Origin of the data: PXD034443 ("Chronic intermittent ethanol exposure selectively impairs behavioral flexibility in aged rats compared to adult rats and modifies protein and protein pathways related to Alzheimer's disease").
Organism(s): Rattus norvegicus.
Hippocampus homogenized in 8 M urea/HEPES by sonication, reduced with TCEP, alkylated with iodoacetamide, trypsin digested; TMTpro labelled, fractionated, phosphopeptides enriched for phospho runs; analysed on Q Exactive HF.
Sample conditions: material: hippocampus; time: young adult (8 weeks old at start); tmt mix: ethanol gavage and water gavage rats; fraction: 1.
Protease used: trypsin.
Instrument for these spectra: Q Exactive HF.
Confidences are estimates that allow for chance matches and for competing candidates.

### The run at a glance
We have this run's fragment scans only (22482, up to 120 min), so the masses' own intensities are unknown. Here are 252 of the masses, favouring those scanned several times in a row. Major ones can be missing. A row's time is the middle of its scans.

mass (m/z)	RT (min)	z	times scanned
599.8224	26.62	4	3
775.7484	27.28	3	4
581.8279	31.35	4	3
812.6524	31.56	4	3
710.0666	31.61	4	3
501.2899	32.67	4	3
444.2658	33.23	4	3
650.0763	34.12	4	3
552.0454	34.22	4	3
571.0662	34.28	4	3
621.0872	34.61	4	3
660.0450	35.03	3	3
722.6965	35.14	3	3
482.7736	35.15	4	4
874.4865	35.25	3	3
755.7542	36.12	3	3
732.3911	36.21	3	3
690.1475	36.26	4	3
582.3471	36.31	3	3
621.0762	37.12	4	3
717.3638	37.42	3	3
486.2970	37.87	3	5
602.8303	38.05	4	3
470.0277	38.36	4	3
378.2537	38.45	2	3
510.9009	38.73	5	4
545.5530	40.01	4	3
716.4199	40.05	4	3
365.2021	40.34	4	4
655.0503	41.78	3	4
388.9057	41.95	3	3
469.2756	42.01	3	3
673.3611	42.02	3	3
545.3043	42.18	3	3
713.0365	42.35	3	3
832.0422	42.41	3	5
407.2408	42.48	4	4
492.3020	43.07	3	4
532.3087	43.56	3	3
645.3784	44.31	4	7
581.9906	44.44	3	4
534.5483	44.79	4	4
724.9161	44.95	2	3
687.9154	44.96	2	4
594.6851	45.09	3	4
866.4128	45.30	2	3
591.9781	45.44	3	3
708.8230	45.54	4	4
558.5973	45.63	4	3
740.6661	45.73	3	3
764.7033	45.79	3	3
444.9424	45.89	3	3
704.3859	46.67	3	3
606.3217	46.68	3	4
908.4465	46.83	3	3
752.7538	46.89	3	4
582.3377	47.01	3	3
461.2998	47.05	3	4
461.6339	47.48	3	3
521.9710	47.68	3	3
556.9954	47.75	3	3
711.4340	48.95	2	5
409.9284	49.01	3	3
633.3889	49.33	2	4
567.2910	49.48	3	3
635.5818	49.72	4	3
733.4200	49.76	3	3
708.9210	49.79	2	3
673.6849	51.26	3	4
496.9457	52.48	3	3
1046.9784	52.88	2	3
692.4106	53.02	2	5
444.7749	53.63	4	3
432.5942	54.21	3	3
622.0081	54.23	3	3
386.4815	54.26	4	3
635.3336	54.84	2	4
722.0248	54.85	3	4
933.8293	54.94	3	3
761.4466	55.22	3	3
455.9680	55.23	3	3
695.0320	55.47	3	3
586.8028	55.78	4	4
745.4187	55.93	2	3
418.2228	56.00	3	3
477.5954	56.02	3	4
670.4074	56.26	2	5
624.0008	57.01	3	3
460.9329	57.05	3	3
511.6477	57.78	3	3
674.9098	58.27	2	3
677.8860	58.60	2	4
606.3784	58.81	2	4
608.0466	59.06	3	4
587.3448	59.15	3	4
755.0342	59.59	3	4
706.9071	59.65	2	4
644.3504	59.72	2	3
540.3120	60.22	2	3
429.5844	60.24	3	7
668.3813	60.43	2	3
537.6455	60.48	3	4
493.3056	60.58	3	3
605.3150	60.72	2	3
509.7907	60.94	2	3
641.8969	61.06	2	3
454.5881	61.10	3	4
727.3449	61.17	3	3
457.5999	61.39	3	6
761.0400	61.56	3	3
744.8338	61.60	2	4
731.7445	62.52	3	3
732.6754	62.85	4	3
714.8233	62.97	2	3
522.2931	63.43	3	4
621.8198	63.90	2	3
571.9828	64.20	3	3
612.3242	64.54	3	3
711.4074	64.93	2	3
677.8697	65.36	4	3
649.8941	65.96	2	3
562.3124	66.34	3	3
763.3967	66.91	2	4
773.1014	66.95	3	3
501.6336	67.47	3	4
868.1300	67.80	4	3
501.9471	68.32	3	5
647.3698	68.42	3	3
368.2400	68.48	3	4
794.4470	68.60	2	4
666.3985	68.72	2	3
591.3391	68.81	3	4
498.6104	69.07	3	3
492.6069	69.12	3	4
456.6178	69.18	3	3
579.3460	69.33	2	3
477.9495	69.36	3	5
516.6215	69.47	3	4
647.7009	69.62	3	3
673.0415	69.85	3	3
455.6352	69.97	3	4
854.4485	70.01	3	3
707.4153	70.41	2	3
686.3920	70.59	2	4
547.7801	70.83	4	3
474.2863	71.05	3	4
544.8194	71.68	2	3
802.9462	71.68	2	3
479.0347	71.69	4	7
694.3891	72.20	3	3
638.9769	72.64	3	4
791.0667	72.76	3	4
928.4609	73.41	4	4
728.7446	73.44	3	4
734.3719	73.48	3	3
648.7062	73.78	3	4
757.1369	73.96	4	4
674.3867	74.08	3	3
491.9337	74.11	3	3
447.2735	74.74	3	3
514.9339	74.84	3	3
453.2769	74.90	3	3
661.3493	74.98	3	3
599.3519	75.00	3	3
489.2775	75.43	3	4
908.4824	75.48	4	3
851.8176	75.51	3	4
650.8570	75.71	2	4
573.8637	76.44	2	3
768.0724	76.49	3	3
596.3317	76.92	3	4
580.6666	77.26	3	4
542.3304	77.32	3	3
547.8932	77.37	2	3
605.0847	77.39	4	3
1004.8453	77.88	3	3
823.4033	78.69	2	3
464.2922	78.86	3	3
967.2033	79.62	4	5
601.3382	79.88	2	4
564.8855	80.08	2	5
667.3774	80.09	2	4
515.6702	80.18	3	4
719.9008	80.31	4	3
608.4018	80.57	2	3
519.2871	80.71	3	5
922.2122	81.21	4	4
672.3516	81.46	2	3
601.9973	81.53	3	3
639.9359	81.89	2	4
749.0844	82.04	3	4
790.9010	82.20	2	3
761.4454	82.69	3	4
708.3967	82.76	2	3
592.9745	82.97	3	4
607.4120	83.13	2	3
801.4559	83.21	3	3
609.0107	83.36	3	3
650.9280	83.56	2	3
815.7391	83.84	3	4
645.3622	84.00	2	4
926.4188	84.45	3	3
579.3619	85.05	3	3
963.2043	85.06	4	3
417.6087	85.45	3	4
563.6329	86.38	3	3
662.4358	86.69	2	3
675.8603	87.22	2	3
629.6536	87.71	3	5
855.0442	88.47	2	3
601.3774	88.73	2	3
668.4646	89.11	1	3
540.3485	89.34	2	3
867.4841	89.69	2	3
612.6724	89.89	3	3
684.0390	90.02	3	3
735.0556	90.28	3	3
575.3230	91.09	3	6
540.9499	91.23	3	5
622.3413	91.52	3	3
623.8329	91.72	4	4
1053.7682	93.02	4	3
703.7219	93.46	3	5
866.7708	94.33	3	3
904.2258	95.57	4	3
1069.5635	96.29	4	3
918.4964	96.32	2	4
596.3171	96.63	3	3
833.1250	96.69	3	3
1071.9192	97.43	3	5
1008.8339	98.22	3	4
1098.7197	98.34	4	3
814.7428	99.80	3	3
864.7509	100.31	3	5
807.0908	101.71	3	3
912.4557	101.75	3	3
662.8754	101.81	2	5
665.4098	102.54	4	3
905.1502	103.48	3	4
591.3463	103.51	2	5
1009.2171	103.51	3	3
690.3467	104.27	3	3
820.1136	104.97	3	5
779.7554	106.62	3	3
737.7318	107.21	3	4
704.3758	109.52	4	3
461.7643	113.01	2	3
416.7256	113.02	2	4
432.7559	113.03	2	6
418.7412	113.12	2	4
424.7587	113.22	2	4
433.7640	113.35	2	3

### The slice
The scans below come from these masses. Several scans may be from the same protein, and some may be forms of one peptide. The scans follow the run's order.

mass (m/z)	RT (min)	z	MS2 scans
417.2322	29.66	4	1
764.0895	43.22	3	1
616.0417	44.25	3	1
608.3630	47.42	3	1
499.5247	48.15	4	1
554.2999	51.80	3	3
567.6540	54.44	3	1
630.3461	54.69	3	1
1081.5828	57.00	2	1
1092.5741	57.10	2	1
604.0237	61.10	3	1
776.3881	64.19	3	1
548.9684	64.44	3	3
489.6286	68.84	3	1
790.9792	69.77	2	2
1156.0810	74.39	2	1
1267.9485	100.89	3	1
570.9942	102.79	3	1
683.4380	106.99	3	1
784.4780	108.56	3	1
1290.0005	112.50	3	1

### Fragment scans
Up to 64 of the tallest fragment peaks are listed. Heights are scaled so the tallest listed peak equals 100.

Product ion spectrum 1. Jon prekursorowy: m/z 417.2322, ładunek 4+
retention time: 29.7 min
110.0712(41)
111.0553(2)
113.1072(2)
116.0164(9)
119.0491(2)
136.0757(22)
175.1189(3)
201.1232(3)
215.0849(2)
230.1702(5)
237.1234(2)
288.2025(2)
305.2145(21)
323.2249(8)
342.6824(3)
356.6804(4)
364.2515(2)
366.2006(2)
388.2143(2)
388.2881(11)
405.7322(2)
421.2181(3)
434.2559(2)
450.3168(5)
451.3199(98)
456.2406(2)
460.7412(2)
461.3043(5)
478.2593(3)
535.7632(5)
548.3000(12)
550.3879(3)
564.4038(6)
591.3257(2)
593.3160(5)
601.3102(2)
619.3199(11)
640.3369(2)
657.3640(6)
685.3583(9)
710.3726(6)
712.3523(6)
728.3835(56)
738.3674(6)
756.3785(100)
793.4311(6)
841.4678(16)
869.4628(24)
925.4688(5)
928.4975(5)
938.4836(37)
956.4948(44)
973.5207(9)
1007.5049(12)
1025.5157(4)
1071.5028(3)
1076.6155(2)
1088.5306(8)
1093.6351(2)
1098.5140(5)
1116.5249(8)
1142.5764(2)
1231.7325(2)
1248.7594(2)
Peak identities: 110.0712 H immonium | 136.0757 Y immonium | 201.1232 LS internal | 237.1234 a2 | 305.2145 whole tag | 421.2181 b3 | 451.3199 y1 | 550.3879 y2 | 591.3257 a5 | 601.3102 b5-H2O | 619.3199 b5 | 728.3835 a6 | 738.3674 b6-H2O | 756.3785 b6 | 841.4678 a7 | 869.4628 b7 | 928.4975 a8 | 938.4836 b8-H2O | 956.4948 b8 | 1088.5306 a9 | 1098.5140 b9-H2O | 1116.5249 b9
Match: YTRPTHLSC(+57.02)VK(+304.21)
Confidence in the match: almost certain, 99%
Protein: Microtubule-associated protein 2 (Map2, P15146)

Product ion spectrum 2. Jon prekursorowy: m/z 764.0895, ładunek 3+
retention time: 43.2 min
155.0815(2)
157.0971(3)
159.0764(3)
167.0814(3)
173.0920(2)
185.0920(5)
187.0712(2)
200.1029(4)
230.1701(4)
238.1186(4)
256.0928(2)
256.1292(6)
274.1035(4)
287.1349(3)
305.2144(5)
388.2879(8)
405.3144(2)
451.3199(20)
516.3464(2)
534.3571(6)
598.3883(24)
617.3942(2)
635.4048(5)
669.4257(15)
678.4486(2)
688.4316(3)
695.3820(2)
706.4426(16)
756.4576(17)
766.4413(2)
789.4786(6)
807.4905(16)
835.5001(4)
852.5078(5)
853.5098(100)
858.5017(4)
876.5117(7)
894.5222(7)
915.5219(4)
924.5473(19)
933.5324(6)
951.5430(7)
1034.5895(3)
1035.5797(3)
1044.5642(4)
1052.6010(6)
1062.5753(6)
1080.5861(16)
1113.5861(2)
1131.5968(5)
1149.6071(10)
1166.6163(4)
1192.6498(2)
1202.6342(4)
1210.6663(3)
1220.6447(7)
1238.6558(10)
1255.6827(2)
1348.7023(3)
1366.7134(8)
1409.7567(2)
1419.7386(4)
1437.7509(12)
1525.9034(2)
Peak identities: 155.0815 TA-H2O internal | 157.0971 PS-CO internal | 159.0764 SA internal | 167.0814 PS-H2O internal | 173.0920 TA internal | 185.0920 PS internal | 187.0712 GE internal | 200.1029 AQ internal | 238.1186 APS-H2O internal | 256.0928 SGE-H2O internal | 256.1292 APS internal | 274.1035 SGE internal | 287.1349 SAQ internal | 305.2144 whole tag | 405.3144 a1 | 451.3199 y1 | 516.3464 b2-H2O | 534.3571 b2 | 598.3883 y2 | 617.3942 b3-H2O | 635.4048 b3 | 669.4257 y3 | 678.4486 a4 | 688.4316 b4-H2O | 706.4426 b4 | 756.4576 y4 | 789.4786 b5-H2O | 807.4905 b5 | 835.5001 y5-H2O | 853.5098 y5 | 876.5117 b6-H2O | 894.5222 b6 | 924.5473 y6 | 933.5324 b7-H2O | 951.5430 b7 | 1034.5895 y7-H2O | 1035.5797 y7-NH3 | 1052.6010 y7 | 1062.5753 b8-H2O | 1080.5861 b8 | 1149.6071 b9-H2O | 1210.6663 y9 | 1220.6447 b10-H2O | 1238.6558 b10 | 1348.7023 b11-H2O | 1366.7134 b11 | 1409.7567 a12 | 1419.7386 b12-H2O | 1437.7509 b12
Match: K(+304.21)TTATSGESAQAPSAFK(+304.21)
Confidence in the match: almost certain, 98%
Protein: Microtubule-associated protein 2 (Map2, P15146)

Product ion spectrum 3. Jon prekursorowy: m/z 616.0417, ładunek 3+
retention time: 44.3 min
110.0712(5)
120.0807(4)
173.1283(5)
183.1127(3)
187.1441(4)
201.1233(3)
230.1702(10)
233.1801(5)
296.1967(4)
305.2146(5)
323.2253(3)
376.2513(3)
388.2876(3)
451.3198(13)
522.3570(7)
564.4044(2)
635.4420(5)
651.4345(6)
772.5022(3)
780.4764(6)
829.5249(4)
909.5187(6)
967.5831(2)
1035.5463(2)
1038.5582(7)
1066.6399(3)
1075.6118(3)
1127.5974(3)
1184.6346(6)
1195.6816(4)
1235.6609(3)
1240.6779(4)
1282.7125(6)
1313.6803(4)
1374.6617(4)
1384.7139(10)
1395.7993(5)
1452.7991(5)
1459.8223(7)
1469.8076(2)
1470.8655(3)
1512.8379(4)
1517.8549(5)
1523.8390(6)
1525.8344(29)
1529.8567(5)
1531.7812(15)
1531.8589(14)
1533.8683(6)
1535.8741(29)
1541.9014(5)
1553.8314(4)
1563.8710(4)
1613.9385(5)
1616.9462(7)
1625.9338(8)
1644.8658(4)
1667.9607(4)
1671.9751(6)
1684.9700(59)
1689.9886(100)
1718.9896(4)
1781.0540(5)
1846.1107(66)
Peak identities: 305.2146 whole tag | 376.2513 b1 | 451.3198 y1 | 564.4044 y2 | 651.4345 y3 | 780.4764 y4 | 909.5187 y5 | 1038.5582 y6 | 1066.6399 b4 | 1195.6816 b5 | 1282.7125 b6 | 1395.7993 b7 | 1470.8655 y7 | 1846.1107 precursor
Match: (+304.21)-AK(+304.21)EEESLK(+304.21)
Confidence in the match: highly likely, 90%
Protein: Microtubule-associated protein 2 (Map2, P15146)

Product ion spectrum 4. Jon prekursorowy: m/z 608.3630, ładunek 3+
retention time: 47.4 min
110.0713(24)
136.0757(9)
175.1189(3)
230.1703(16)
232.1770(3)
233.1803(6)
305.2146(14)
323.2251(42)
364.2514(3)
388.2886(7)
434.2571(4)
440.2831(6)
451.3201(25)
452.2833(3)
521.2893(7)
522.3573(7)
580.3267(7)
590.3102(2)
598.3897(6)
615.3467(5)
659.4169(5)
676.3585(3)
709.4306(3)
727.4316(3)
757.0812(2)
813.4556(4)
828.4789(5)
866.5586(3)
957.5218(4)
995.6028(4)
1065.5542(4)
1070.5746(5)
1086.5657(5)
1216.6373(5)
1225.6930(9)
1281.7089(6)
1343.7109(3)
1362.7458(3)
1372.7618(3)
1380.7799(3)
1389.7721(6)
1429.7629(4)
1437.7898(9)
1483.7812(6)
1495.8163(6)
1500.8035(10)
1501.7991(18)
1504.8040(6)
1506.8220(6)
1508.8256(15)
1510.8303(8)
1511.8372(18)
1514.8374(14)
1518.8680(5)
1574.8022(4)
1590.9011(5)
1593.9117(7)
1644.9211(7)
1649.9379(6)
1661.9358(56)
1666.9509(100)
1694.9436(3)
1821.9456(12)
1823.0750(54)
Peak identities: 305.2146 whole tag | 451.3201 y1 | 598.3897 y2 | 727.4316 y3 | 828.4789 y4 | 866.5586 b2 | 957.5218 y5 | 995.6028 b3 | 1086.5657 y6 | 1225.6930 b5 | 1372.7618 b6 | 1823.0750 precursor
Match: (+304.21)-K(+304.21)EETEFK(+304.21)
Confidence in the match: highly likely, 90%
Protein: Microtubule-associated protein 2 (Map2, P15146)

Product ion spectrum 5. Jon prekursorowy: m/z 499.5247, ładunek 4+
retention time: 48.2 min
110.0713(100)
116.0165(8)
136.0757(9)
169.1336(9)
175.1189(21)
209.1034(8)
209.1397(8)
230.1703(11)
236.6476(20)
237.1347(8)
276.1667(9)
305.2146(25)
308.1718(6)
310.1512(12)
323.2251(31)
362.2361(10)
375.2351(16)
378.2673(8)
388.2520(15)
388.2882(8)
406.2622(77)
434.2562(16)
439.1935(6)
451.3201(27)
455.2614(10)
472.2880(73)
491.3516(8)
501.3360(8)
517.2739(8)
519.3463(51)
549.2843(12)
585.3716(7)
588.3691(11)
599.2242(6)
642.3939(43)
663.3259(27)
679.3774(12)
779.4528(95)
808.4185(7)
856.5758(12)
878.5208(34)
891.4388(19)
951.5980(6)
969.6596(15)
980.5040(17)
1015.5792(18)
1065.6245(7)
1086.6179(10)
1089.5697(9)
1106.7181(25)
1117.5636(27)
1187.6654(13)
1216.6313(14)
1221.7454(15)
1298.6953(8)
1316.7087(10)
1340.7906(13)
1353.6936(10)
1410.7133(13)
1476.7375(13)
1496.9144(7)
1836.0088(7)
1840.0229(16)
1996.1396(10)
Peak identities: 110.0713 H immonium | 175.1189 y1 | 209.1034 AH internal | 209.1397 HV-CO internal | 236.6476 y4^2 | 237.1347 HV internal | 276.1667 y2 | 305.2146 whole tag | 308.1718 AHV internal | 310.1512 TAH internal | 375.2351 y3 | 378.2673 a1 | 406.2622 b1 | 439.1935 ETAH internal | 455.2614 y4-NH3 | 472.2880 y4 | 491.3516 a2 | 501.3360 b2-H2O | 519.3463 b2 | 585.3716 y5 | 642.3939 y6 | 679.3774 b3 | 779.4528 y7 | 808.4185 b4 | 878.5208 y8 | 980.5040 b6 | 1015.5792 y9 | 1086.6179 y10 | 1089.5697 a7 | 1117.5636 b7 | 1187.6654 y11 | 1216.6313 b8 | 1298.6953 y12-H2O | 1316.7087 y12 | 1353.6936 b9 | 1410.7133 b10 | 1476.7375 y13
Match: (+304.21)-TLC(+57.02)ETAHVHGLPVTR
Confidence in the match: almost certain, 99%
Protein: SIN3 transcription regulator family member B (Sin3b, A0ABK0LBX2)

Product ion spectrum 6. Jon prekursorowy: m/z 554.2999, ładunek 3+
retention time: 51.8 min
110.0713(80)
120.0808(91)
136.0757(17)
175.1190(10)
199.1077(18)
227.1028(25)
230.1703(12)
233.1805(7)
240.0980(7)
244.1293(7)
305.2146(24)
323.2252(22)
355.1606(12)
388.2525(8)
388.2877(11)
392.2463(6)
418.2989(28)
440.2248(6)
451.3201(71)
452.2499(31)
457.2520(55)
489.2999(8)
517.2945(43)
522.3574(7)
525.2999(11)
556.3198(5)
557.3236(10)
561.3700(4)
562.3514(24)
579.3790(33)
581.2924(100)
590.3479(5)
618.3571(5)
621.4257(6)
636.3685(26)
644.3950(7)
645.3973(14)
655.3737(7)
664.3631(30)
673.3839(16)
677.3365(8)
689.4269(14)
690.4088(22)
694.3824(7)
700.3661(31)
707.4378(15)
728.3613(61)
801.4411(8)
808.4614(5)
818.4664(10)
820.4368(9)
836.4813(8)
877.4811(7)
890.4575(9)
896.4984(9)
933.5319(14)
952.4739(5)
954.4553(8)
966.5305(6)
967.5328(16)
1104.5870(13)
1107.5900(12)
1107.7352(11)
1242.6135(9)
Peak identities: 120.0808 F immonium | 199.1077 PE-CO internal | 227.1028 PE internal | 305.2146 whole tag | 355.1606 PEQ internal | 451.3201 y1 | 452.2499 b1 | 517.2945 b2-CH4SO | 561.3700 y2-H2O | 562.3514 y2-NH3 | 579.3790 y2 | 581.2924 b2 | 664.3631 b3-CH4SO | 689.4269 y3-H2O | 690.4088 y3-NH3 | 700.3661 a3 | 707.4378 y3 | 728.3613 b3 | 818.4664 y4-H2O | 836.4813 y4 | 890.4575 b5-CH4SO | 933.5319 y5 | 954.4553 b5
Match: (+304.21)-M(+15.99)EFPEQQK(+304.21)
Confidence in the match: almost certain, 99%
Protein: Microtubule-associated protein 2 (Map2, P15146)

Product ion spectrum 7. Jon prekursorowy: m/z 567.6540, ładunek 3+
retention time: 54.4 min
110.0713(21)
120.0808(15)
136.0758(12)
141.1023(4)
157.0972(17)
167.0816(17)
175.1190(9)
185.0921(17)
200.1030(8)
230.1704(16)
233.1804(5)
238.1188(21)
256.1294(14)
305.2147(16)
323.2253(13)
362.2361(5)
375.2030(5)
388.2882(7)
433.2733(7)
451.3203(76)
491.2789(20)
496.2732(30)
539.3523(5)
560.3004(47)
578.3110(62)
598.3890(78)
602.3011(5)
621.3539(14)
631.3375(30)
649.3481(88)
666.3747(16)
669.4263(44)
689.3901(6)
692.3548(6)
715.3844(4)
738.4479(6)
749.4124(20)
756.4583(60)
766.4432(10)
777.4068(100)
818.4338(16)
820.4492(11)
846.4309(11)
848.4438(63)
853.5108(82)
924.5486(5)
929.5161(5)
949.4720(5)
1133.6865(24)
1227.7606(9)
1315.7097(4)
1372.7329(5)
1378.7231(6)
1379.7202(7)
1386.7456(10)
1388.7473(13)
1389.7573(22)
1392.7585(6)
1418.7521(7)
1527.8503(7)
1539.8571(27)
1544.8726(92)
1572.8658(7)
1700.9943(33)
Against scan 2, the neutral mass is about 589.31 Da lighter. The peaks in common include scan 2's y1, y2, y3, y4, y5 and y6. Shifted by that mass: scan 2's b7 to 362.2361 (b1 here), b8 to 491.2789 (b2 here), b10 to 649.3481 (b4 here), b11 to 777.4068 (b5 here), b12 to 848.4438 (b6 here).
Peak identities: 120.0808 F immonium | 157.0972 PS-CO internal | 167.0816 PS-H2O internal | 185.0921 PS internal | 200.1030 AQ internal | 238.1188 APS-H2O internal | 256.1294 APS internal | 305.2147 whole tag | 362.2361 b1 | 451.3203 y1 | 491.2789 b2 | 560.3004 b3-H2O | 578.3110 b3 | 598.3890 y2 | 621.3539 a4 | 631.3375 b4-H2O | 649.3481 b4 | 669.4263 y3 | 738.4479 y4-H2O | 749.4124 a5 | 756.4583 y4 | 777.4068 b5 | 820.4492 a6 | 848.4438 b6 | 853.5108 y5 | 924.5486 y6
Match: (+304.21)-GESAQAPSAFK(+304.21)
Confidence in the match: almost certain, 99%
Protein: Microtubule-associated protein 2 (Map2, P15146)

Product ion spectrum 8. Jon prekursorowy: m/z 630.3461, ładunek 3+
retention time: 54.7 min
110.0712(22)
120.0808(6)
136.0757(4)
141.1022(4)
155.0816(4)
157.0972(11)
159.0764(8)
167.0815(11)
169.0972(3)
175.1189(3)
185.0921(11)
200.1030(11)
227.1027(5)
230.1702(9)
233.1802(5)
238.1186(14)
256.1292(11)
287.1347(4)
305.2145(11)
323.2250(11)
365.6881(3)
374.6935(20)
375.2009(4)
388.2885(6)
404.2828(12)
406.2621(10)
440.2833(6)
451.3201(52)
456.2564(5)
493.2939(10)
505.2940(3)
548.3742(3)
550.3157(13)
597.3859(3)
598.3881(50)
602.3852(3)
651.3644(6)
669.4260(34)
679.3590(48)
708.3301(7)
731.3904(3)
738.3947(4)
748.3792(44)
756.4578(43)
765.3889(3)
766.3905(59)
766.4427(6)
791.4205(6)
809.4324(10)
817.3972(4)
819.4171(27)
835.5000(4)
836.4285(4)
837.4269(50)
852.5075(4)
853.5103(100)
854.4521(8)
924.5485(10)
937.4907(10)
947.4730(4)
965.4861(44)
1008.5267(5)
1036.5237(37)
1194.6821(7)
Relative to scan 7, the neutral mass is about 188.08 Da heavier. The peaks in common include scan 7's y1, y2, y3, y4, y5 and y6. Moved by the same mass: that scan's b1 to 550.3157 (b3 here), b2 to 679.3590 (b4 here), b3 to 766.3905 (b5 here), b4 to 837.4269 (b6 here), b5 to 965.4861 (b7 here).
Peak identities: 120.0808 F immonium | 141.1022 AP-CO internal | 157.0972 PS-CO internal | 159.0764 SA internal | 167.0815 PS-H2O internal | 169.0972 AP internal | 185.0921 PS internal | 200.1030 AQ internal | 238.1186 APS-H2O internal | 256.1292 APS internal | 287.1347 SAQ internal | 305.2145 whole tag | 406.2621 b1 | 451.3201 y1 | 493.2939 b2 | 550.3157 b3 | 598.3881 y2 | 651.3644 a4 | 669.4260 y3 | 679.3590 b4 | 738.3947 a5 | 748.3792 b5-H2O | 756.4578 y4 | 766.3905 b5 | 809.4324 a6 | 819.4171 b6-H2O | 835.5000 y5-H2O | 837.4269 b6 | 853.5103 y5 | 924.5485 y6 | 937.4907 a7 | 947.4730 b7-H2O | 965.4861 b7 | 1008.5267 a8 | 1036.5237 b8
Match: (+304.21)-TSGESAQAPSAFK(+304.21)
Confidence in the match: almost certain, 99%
Protein: Microtubule-associated protein 2 (Map2, P15146)

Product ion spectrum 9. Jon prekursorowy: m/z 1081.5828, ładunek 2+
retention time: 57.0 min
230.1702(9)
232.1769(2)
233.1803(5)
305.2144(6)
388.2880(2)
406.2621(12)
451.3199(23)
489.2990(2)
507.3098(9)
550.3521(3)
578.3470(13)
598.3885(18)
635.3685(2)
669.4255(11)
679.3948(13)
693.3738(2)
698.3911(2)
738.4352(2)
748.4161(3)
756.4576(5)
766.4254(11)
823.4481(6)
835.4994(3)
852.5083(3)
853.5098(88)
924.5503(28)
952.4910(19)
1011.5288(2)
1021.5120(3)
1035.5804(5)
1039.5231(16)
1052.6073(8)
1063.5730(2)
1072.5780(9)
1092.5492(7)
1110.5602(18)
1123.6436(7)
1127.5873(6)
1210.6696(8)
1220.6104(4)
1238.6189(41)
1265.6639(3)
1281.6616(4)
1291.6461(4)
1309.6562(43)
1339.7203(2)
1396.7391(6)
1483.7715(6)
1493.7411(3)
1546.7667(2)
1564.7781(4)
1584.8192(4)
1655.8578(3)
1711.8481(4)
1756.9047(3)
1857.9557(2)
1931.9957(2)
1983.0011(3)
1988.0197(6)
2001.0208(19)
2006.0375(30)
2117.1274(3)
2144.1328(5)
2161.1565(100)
Relative to scan 2, this peptide measures about 128.10 Da lighter. Recurring here: that scan's y1, y2, y3, y4, y5, y6, y7 and y9. Shifted by that mass: that scan's b2 to 406.2621 (b1 here), b3 to 507.3098 (b2 here), b4 to 578.3470 (b3 here), b5 to 679.3948 (b4 here), b6 to 766.4254 (b5 here).
Peak identities: 305.2144 whole tag | 406.2621 b1 | 451.3199 y1 | 489.2990 b2-H2O | 507.3098 b2 | 550.3521 a3 | 578.3470 b3 | 598.3885 y2 | 669.4255 y3 | 679.3948 b4 | 738.4352 a5 | 748.4161 b5-H2O | 756.4576 y4 | 766.4254 b5 | 823.4481 b6 | 835.4994 y5-H2O | 853.5098 y5 | 924.5503 y6 | 952.4910 b7 | 1011.5288 a8 | 1021.5120 b8-H2O | 1035.5804 y7-NH3 | 1039.5231 b8 | 1052.6073 y7 | 1072.5780 precursor-H2O^2 | 1092.5492 b9-H2O | 1110.5602 b9 | 1123.6436 y8 | 1210.6696 y9 | 1220.6104 b10-H2O | 1238.6189 b10 | 1281.6616 a11 | 1291.6461 b11-H2O | 1309.6562 b11 | 1339.7203 y10 | 1396.7391 y11 | 1483.7715 y12 | 1493.7411 b13 | 1546.7667 b14-H2O | 1564.7781 b14 | 1584.8192 y13 | 1655.8578 y14 | 1711.8481 b15 | 1756.9047 y15
Match: (+304.21)-TTATSGESAQAPSAFK(+304.21)
Confidence in the match: almost certain, 99%
Protein: Microtubule-associated protein 2 (Map2, P15146)

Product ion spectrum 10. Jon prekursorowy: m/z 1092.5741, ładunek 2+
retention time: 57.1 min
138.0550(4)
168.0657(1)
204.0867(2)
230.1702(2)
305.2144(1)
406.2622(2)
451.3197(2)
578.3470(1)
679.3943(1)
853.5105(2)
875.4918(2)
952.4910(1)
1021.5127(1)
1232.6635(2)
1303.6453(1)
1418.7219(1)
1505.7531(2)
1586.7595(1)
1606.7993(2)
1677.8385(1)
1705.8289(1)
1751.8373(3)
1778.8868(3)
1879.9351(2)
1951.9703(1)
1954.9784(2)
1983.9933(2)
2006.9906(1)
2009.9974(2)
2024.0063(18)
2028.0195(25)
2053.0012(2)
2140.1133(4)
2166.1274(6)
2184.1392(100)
Peak identities: none made
Match: none found

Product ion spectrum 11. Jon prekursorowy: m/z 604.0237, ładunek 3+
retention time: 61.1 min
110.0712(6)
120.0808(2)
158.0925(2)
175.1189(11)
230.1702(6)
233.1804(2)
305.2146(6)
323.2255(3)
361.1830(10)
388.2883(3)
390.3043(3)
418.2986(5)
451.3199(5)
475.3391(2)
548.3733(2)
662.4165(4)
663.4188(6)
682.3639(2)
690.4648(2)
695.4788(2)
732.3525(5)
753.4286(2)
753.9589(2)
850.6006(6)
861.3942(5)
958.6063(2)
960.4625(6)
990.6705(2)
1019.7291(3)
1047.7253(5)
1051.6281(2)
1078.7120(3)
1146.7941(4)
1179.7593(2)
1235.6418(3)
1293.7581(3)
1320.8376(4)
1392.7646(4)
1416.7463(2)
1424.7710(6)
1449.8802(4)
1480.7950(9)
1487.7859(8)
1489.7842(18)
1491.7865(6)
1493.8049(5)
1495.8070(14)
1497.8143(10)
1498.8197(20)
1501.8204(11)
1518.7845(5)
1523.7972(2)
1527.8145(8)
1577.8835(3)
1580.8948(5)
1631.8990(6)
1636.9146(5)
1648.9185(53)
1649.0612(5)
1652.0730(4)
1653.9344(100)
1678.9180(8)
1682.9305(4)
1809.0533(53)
Peak identities: 158.0925 y1-NH3 | 175.1189 y1 | 305.2146 whole tag | 361.1830 y3 | 390.3043 a1 | 418.2986 b1 | 475.3391 b3^2 | 732.3525 y6 | 753.9589 b8^2 | 850.6006 b2 | 861.3942 y7 | 960.4625 y8 | 1078.7120 b4 | 1320.8376 b6 | 1392.7646 y9 | 1449.8802 b7
Match: (+304.21)-LK(+304.21)VEELEGER
Confidence in the match: highly likely, 90%
Protein: Mitotic arrest deficient 1 like 1 (Mad1l1, A0A8I6A596)

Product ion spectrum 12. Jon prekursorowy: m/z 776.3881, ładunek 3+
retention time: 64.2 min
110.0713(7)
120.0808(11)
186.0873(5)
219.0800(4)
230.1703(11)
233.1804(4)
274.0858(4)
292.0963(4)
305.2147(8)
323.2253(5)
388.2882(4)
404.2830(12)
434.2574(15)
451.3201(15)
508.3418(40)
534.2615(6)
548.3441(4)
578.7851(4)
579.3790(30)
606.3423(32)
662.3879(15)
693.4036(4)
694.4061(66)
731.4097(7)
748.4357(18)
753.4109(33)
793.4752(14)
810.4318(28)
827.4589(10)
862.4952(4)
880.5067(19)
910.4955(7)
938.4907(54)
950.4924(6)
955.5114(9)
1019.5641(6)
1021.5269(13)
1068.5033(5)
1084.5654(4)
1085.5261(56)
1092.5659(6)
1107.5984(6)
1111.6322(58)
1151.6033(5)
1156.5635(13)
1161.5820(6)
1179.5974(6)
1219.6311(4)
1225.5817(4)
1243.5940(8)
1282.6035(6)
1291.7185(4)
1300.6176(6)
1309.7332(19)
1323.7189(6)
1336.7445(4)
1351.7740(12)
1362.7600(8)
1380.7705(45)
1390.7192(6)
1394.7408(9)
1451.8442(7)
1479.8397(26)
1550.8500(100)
Peak identities: 120.0808 F immonium | 186.0873 GQ internal | 219.0800 M(+15.99)A internal | 274.0858 SGM(+15.99)-H2O internal | 292.0963 SGM(+15.99) internal | 305.2147 whole tag | 404.2830 b1 | 451.3201 y1 | 508.3418 y2 | 579.3790 y3 | 606.3423 b3 | 694.4061 y4 | 753.4109 b4 | 793.4752 y5 | 810.4318 b5 | 862.4952 y6-H2O | 880.5067 y6 | 910.4955 a6 | 938.4907 b6 | 1021.5269 b7-CH4SO | 1068.5033 b7-NH3 | 1084.5654 y8 | 1085.5261 b7 | 1092.5659 b8-CH4SO | 1107.5984 y9-CH4SO | 1156.5635 b8 | 1179.5974 b9-CH4SO | 1225.5817 b9-H2O | 1243.5940 b9 | 1282.6035 b10-H2O | 1300.6176 b10
Match: (+304.21)-VSDFGQM(+15.99)ASGM(+15.99)SVDAGK(+304.21)
Confidence in the match: almost certain, 99%
Protein: Microtubule-associated protein 2 (Map2, P15146)

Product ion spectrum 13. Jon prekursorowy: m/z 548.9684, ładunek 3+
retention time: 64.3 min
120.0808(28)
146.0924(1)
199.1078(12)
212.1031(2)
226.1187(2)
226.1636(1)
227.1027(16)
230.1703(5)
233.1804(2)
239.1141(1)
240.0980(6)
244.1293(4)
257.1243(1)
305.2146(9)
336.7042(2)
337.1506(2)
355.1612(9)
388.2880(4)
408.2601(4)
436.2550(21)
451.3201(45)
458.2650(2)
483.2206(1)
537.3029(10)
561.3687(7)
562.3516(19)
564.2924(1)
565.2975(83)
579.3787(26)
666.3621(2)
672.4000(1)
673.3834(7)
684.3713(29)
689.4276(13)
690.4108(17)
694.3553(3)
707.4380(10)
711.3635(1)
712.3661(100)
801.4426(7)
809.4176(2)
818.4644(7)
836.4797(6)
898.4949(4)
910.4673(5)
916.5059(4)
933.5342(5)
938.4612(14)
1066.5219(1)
Compared with scan 6, this peptide measures about 15.99 Da lighter. Shared peaks include scan 6's y1, y2, y3, y4 and y5. Moved by the same mass: scan 6's b1 to 436.2550, b2 to 565.2975, b3 to 712.3661, b5 to 938.4612.
Peak identities: 120.0808 F immonium | 199.1078 PE-CO internal | 226.1636 y1^2 | 227.1027 PE internal | 257.1243 QQ internal | 305.2146 whole tag | 337.1506 PEQ-H2O internal | 355.1612 PEQ internal | 408.2601 a1 | 436.2550 b1 | 451.3201 y1 | 458.2650 y5-H2O^2 | 483.2206 PEQQ internal | 537.3029 a2 | 561.3687 y2-H2O | 562.3516 y2-NH3 | 565.2975 b2 | 579.3787 y2 | 684.3713 a3 | 689.4276 y3-H2O | 690.4108 y3-NH3 | 694.3553 b3-H2O | 707.4380 y3 | 712.3661 b3 | 809.4176 b4 | 818.4644 y4-H2O | 836.4797 y4 | 910.4673 a5 | 916.5059 y5-NH3 | 933.5342 y5 | 938.4612 b5 | 1066.5219 b6
Match: (+304.21)-MEFPEQQK(+304.21)
Confidence in the match: almost certain, 99%
Protein: Microtubule-associated protein 2 (Map2, P15146)

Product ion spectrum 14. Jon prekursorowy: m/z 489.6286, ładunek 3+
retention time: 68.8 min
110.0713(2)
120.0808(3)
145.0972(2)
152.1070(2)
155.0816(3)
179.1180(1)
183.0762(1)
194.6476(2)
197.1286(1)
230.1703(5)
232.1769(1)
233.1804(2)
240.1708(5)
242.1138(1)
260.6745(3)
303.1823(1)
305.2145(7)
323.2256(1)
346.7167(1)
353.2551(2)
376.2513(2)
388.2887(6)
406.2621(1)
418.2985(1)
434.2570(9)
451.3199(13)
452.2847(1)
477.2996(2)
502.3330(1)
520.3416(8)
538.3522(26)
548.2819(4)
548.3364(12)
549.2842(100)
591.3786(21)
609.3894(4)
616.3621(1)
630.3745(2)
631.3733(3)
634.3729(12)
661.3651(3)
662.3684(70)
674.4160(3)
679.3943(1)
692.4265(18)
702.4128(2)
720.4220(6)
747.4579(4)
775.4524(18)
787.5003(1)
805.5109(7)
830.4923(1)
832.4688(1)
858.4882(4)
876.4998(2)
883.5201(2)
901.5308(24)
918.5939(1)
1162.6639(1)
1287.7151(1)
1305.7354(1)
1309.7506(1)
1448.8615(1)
Peak identities: 242.1138 TAS(-18.01) internal | 260.6745 y2^2 | 305.2145 whole tag | 346.7167 y4^2 | 406.2621 a1 | 434.2570 b1 | 451.3199 y1 | 502.3330 y2-H2O | 520.3416 y2 | 549.2842 b2 | 591.3786 y3 | 634.3729 a3 | 662.3684 b3 | 674.4160 y4-H2O | 692.4265 y4 | 747.4579 a4 | 775.4524 b4 | 787.5003 y5-H2O | 805.5109 y5 | 858.4882 b5-H2O | 876.4998 b5 | 918.5939 y6
Match: (+304.21)-EDLLTAS(-18.01)K(+304.21)
Confidence in the match: more likely than not, 80%
Other candidates: (+304.21)-EDLLT(-18.01)ASK(+304.21) - less likely, 5%
Localization is not certain.
Protein: Microtubule-associated protein 2 (Map2, P15146)

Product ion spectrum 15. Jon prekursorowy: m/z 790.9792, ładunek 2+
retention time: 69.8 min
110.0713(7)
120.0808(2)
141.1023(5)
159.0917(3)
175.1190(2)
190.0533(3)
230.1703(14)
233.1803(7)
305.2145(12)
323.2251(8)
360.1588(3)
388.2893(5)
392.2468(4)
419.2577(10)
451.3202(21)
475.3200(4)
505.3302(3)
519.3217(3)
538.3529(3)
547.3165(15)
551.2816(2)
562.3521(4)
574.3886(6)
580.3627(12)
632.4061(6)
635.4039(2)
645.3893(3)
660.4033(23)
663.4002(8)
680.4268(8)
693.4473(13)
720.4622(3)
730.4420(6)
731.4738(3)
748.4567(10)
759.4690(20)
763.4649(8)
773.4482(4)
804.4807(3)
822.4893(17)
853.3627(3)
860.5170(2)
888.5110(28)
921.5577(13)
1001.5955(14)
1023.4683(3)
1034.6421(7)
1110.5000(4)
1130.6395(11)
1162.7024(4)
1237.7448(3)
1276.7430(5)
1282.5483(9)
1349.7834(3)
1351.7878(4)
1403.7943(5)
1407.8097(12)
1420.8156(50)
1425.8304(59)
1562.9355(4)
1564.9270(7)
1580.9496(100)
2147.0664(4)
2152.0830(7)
Peak identities: 305.2145 whole tag | 419.2577 b1 | 451.3202 y1 | 519.3217 a2 | 547.3165 b2 | 562.3521 y2-H2O | 580.3627 y2 | 632.4061 a3 | 660.4033 b3 | 693.4473 y3 | 731.4738 a4 | 759.4690 b4 | 804.4807 y4-H2O | 822.4893 y4 | 860.5170 a5 | 888.5110 b5 | 921.5577 y5 | 1001.5955 b6 | 1034.6421 y6 | 1130.6395 b7 | 1162.7024 y7 | 1580.9496 precursor
Match: (+304.21)-NQLVEIEK(+304.21)
Confidence in the match: almost certain, 99%
Protein: Haptoglobin (Hp, P06866)

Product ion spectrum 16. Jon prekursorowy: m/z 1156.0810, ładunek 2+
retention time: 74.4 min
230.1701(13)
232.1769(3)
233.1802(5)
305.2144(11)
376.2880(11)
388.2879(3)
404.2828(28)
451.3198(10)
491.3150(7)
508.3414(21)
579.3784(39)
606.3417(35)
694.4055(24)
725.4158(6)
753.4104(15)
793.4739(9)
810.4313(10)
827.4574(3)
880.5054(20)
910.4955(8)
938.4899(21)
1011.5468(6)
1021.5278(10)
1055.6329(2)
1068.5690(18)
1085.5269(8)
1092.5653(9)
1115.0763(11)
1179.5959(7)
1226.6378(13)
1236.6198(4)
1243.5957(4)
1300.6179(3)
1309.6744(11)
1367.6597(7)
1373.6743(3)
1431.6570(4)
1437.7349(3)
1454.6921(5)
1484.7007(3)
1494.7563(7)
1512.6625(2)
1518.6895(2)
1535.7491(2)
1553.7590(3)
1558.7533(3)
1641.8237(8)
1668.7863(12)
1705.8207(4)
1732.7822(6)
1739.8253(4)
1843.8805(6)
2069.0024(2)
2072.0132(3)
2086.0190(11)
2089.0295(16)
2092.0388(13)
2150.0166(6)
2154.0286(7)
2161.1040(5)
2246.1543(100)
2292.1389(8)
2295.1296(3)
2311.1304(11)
Compared with scan 12, this peptide measures about 16.00 Da lighter. The peaks in common include scan 12's b9, b10, y1, y2, y3, y4, y5 and y6. Shifted by that mass: scan 12's y8 to 1068.5690.
Peak identities: 305.2144 whole tag | 376.2880 a1 | 404.2828 b1 | 451.3198 y1 | 491.3150 b2 | 508.3414 y2 | 579.3784 y3 | 606.3417 b3 | 694.4055 y4 | 725.4158 a4 | 753.4104 b4 | 793.4739 y5 | 810.4313 b5 | 880.5054 y6 | 910.4955 a6 | 938.4899 b6 | 1011.5468 y7 | 1021.5278 b7-CH4SO | 1068.5690 y8 | 1085.5269 b7 | 1092.5653 b8-CH4SO | 1179.5959 b9-CH4SO | 1226.6378 y10 | 1236.6198 b10-CH4SO | 1243.5957 b9 | 1300.6179 b10 | 1309.6744 y11-CH4SO | 1367.6597 b11-CH4SO | 1373.6743 y11 | 1431.6570 b11 | 1437.7349 y12-CH4SO | 1454.6921 b12-CH4SO | 1484.7007 y12-NH3 | 1494.7563 y13-CH4SO | 1518.6895 b12 | 1553.7590 b13-CH4SO | 1558.7533 y13 | 1641.8237 y14-CH4SO | 1668.7863 b14-CH4SO | 1705.8207 y14 | 1732.7822 b14 | 1739.8253 b15-CH4SO | 1843.8805 y16-CH4SO
Match: (+304.21)-VSDFGQM(+15.99)ASGMSVDAGK(+304.21)
Confidence in the match: almost certain, 99%
Protein: Microtubule-associated protein 2 (Map2, P15146)

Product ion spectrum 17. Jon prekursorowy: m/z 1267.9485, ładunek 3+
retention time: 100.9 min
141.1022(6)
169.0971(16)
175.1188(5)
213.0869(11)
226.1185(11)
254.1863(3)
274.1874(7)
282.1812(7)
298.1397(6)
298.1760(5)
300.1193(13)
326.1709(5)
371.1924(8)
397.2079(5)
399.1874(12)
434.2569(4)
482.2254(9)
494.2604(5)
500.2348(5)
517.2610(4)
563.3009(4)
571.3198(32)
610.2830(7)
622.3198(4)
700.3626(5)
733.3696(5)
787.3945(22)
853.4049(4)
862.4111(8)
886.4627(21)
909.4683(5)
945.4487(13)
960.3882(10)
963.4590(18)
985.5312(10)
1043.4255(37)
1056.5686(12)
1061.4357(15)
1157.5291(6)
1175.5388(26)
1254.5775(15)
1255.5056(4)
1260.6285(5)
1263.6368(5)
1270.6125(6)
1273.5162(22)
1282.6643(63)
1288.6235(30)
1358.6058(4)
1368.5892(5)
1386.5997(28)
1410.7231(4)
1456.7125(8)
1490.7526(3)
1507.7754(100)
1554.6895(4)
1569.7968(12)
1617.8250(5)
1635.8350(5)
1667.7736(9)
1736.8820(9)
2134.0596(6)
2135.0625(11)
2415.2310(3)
Peak identities: 141.1022 PA-CO internal | 169.0971 PA internal | 175.1188 y1 | 213.0869 PD internal | 226.1185 QP internal | 274.1874 y2 | 282.1812 IPA internal | 298.1397 PEA internal | 298.1760 IPS internal | 300.1193 PSD internal | 326.1709 PDI internal | 397.2079 DIPA internal | 399.1874 PSDV internal | 434.2569 b1 | 494.2604 PDIPA internal | 500.2348 PSDVT internal | 563.3009 b2 | 571.3198 y5 | 622.3198 PQPEAV internal | 700.3626 y6 | 733.3696 b4-H3PO4 | 787.3945 y7 | 862.4111 b5-H3PO4 | 886.4627 y8 | 909.4683 y17-H2O^2 | 960.3882 b5 | 963.4590 b6-H3PO4 | 985.5312 y9 | 1043.4255 b6-H2O | 1056.5686 y10 | 1061.4357 b6 | 1175.5388 b8-H3PO4 | 1255.5056 b8-H2O | 1273.5162 b8 | 1282.6643 y12 | 1288.6235 b9-H3PO4 | 1358.6058 a9 | 1368.5892 b9-H2O | 1386.5997 b9 | 1410.7231 y13 | 1456.7125 b11-H3PO4 | 1490.7526 y14-NH3 | 1507.7754 y14 | 1554.6895 b11 | 1569.7968 b12-H3PO4 | 1617.8250 y15-H2O | 1635.8350 y15 | 1667.7736 b12 | 1736.8820 y16 | 2135.0625 y20
Match: (+304.21)-EES(+79.97)TETPDIPAIPSDVTQPQPEAVVSEPAEVR
Confidence in the match: about even, 60%
Other candidates: (+304.21)-EEST(+79.97)ETPDIPAIPSDVTQPQPEAVVSEPAEVR - about even, 40%
Localization is not certain.
Protein: Microtubule-associated protein 2 (Map2, P15146)

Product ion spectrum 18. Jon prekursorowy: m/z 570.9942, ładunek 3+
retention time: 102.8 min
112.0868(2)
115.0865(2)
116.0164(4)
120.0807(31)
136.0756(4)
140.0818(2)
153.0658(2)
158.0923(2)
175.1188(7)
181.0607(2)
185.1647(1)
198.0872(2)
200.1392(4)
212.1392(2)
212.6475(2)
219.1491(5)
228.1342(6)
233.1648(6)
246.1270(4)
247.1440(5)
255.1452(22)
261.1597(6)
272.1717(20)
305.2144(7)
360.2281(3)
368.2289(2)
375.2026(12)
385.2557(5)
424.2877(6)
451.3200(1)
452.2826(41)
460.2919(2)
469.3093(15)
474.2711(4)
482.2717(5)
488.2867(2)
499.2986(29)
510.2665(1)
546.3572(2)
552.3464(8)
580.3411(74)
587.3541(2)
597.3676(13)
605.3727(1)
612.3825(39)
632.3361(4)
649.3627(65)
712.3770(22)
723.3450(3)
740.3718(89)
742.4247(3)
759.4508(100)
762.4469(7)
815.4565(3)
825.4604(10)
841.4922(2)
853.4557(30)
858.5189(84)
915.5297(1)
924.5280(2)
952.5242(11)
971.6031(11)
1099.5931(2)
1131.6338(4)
Peak identities: 112.0868 R-NH3 immonium | 120.0807 F immonium | 158.0923 y1-NH3 | 175.1188 y1 | 200.1392 LN-CO internal | 219.1491 VF-CO internal | 228.1342 LN internal | 233.1648 FL-CO internal | 247.1440 VF internal | 255.1452 y2-NH3 | 261.1597 FL internal | 272.1717 y2 | 305.2144 whole tag | 360.2281 IVF internal | 368.2289 y3-NH3 | 375.2026 FLN internal | 385.2557 y3 | 424.2877 a1 | 452.2826 b1 | 474.2711 VFLN internal | 482.2717 y4-NH3 | 488.2867 FLNI internal | 499.2986 y4 | 552.3464 a2 | 580.3411 b2 | 612.3825 y5 | 712.3770 a3 | 723.3450 b3-NH3 | 740.3718 b3 | 742.4247 y6-NH3 | 759.4508 y6 | 825.4604 a4 | 841.4922 y7-NH3 | 853.4557 b4 | 858.5189 y7 | 924.5280 a5 | 952.5242 b5 | 971.6031 y8 | 1099.5931 b6 | 1131.6338 y9
Match: (+304.21)-FQC(+57.02)IVFLNIPR
Confidence in the match: almost certain, 99%
Protein: Diacylglycerol kinase iota (Dgki, F1MAB7)

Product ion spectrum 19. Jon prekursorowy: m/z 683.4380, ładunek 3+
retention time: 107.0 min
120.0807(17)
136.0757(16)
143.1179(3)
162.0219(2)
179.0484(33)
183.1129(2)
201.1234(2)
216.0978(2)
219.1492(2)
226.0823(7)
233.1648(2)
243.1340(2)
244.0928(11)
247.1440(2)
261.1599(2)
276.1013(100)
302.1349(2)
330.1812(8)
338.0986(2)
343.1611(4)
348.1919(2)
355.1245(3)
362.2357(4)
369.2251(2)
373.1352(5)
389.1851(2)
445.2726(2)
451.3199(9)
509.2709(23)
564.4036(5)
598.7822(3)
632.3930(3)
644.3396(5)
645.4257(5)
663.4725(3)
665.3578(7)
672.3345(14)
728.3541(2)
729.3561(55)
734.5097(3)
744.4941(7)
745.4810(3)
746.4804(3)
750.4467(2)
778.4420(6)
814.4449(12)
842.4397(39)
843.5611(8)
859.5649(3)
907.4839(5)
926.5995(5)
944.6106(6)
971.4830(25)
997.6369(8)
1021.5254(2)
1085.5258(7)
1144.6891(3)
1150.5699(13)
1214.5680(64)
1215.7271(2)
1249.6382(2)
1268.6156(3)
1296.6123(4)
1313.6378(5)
Peak identities: 451.3199 y1 | 564.4036 y2 | 645.4257 b3 | 663.4725 y3 | 734.5097 y4 | 744.4941 b4 | 843.5611 b5 | 926.5995 b6-H2O | 944.6106 b6 | 997.6369 b7-H2O | 1144.6891 b8 | 1215.7271 b9
Match: (+304.21)-IVQVVTAEAVAVLK(+304.21)
Confidence in the match: highly likely, 90%
Protein: Microtubule-associated protein 2 (Map2, P15146)

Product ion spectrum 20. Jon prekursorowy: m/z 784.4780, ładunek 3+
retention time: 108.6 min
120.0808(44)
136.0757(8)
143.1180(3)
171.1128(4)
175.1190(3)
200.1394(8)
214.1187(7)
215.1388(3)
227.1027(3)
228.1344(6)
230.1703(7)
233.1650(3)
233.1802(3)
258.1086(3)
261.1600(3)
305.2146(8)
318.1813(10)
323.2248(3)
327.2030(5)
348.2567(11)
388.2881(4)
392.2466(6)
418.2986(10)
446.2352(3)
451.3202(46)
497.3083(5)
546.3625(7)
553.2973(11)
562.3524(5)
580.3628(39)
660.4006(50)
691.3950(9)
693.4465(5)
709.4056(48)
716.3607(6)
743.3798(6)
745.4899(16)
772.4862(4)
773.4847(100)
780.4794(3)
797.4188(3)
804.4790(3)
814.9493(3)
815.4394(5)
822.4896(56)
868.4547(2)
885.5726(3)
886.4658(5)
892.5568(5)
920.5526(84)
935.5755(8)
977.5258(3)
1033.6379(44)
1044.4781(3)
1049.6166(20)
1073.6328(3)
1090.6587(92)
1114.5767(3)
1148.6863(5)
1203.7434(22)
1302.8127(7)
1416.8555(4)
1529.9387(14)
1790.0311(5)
Peak identities: 120.0808 F immonium | 143.1180 LG-CO internal | 171.1128 LG internal | 200.1394 NI-CO internal | 214.1187 VN internal | 228.1344 NI internal | 233.1650 IF-CO internal | 261.1600 IF internal | 305.2146 whole tag | 318.1813 FLG internal | 327.2030 LVN internal | 418.2986 b1 | 451.3202 y1 | 546.3625 b2 | 562.3524 y2-H2O | 580.3628 y2 | 660.4006 b3 | 691.3950 y3-H2O | 709.4056 y3 | 745.4899 a4 | 773.4847 b4 | 804.4790 y4-H2O | 822.4896 y4 | 892.5568 a5 | 920.5526 b5 | 935.5755 y5 | 1033.6379 b6 | 1049.6166 y6 | 1073.6328 b7-NH3 | 1090.6587 b7 | 1148.6863 y7 | 1203.7434 b8 | 1302.8127 b9 | 1416.8555 b10 | 1529.9387 b11
Match: (+304.21)-LQNIFLGLVNIIEEK(+304.21)
Confidence in the match: almost certain, 99%
Protein: U2 snRNP-associated SURP motif-containing protein (U2surp, A0A8I5ZXP5)

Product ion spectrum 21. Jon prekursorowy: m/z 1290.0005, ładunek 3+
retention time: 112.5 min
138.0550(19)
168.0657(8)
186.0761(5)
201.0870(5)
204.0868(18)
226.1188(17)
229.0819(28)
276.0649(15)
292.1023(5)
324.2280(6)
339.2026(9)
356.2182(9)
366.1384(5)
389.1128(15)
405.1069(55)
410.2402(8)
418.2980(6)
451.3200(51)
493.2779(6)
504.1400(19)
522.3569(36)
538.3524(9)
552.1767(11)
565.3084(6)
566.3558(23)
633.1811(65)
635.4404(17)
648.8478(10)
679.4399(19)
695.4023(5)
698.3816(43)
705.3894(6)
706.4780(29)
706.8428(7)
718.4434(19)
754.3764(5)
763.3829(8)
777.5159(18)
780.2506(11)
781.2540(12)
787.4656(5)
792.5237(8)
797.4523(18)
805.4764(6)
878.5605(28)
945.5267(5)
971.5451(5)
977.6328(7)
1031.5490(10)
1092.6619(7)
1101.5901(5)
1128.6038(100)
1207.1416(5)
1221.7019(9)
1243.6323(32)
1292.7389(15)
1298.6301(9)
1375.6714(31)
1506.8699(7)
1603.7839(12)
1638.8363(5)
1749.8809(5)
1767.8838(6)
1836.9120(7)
Peak identities: 339.2026 PQL internal | 356.2182 LLE internal | 410.2402 PQLA internal | 418.2980 b1 | 451.3200 y1 | 522.3569 y2 | 635.4404 y3 | 706.4780 y4 | 718.4434 b4 | 777.5159 y5 | 787.4656 b5-H2O | 805.4764 b5 | 878.5605 y6 | 977.6328 y7 | 1092.6619 y8 | 1221.7019 y9 | 1292.7389 y10 | 1298.6301 b10-H3PO4 | 1506.8699 y12 | 1638.8363 b13-H3PO4 | 1767.8838 b14-H3PO4
Match: (+304.21)-LSNVSS(+79.97)SGS(+79.97)INLLESPQLATLAEDVTAALAK(+304.21)
Confidence in the match: less likely, 35%
Other candidates: (+304.21)-LSNVSS(+79.97)S(+79.97)GSINLLESPQLATLAEDVTAALAK(+304.21) - less likely, 30%; (+304.21)-LSNVSSS(+79.97)GS(+79.97)INLLESPQLATLAEDVTAALAK(+304.21) - less likely, 25%
Localization is not certain.
Protein: Microtubule-associated protein 2 (Map2, P15146)

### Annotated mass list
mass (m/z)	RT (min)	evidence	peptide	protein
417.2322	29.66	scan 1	YTRPTHLSC(+57.02)VK(+304.21)	Map2
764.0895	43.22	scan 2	K(+304.21)TTATSGESAQAPSAFK(+304.21)	Map2
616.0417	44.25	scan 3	(+304.21)-AK(+304.21)EEESLK(+304.21)	Map2
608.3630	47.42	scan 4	(+304.21)-K(+304.21)EETEFK(+304.21)	Map2
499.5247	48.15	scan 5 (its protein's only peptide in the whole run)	(+304.21)-TLC(+57.02)ETAHVHGLPVTR	Sin3b (rests on one peptide)
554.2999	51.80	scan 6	(+304.21)-M(+15.99)EFPEQQK(+304.21)	Map2
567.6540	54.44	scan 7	(+304.21)-GESAQAPSAFK(+304.21)	Map2
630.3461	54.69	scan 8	(+304.21)-TSGESAQAPSAFK(+304.21)	Map2
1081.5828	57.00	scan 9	(+304.21)-TTATSGESAQAPSAFK(+304.21)	Map2
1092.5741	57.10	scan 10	unassigned	-
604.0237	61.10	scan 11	(+304.21)-LK(+304.21)VEELEGER	Mad1l1
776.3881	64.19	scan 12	(+304.21)-VSDFGQM(+15.99)ASGM(+15.99)SVDAGK(+304.21)	Map2
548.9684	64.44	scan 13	(+304.21)-MEFPEQQK(+304.21)	Map2
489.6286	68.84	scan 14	(+304.21)-EDLLTAS(-18.01)K(+304.21) (site uncertain)	Map2
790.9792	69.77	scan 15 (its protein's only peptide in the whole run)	(+304.21)-NQLVEIEK(+304.21)	Hp (rests on one peptide)
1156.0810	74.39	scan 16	(+304.21)-VSDFGQM(+15.99)ASGMSVDAGK(+304.21)	Map2
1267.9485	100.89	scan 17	(+304.21)-EES(+79.97)TETPDIPAIPSDVTQPQPEAVVSEPAEVR (site uncertain)	Map2
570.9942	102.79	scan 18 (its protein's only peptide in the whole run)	(+304.21)-FQC(+57.02)IVFLNIPR	Dgki (rests on one peptide)
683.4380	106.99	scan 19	(+304.21)-IVQVVTAEAVAVLK(+304.21)	Map2
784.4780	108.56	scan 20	(+304.21)-LQNIFLGLVNIIEEK(+304.21)	U2surp
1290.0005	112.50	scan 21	(+304.21)-LSNVSS(+79.97)SGS(+79.97)INLLESPQLATLAEDVTAALAK(+304.21) (site uncertain)	Map2

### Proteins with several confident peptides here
- Scans 1, 2, 3, 4, 6, 7, 8, 9, 12, 13, 14, 16, 17, 19 and 21: 13 peptides of Microtubule-associated protein 2 (Map2, P15146). These scans cover residues 94-107, 151-166, 177-183, 455-462, 1057-1073, 1209-1240, 1500-1510, 1512-1528 and 1828-1858 of its 1861 residues.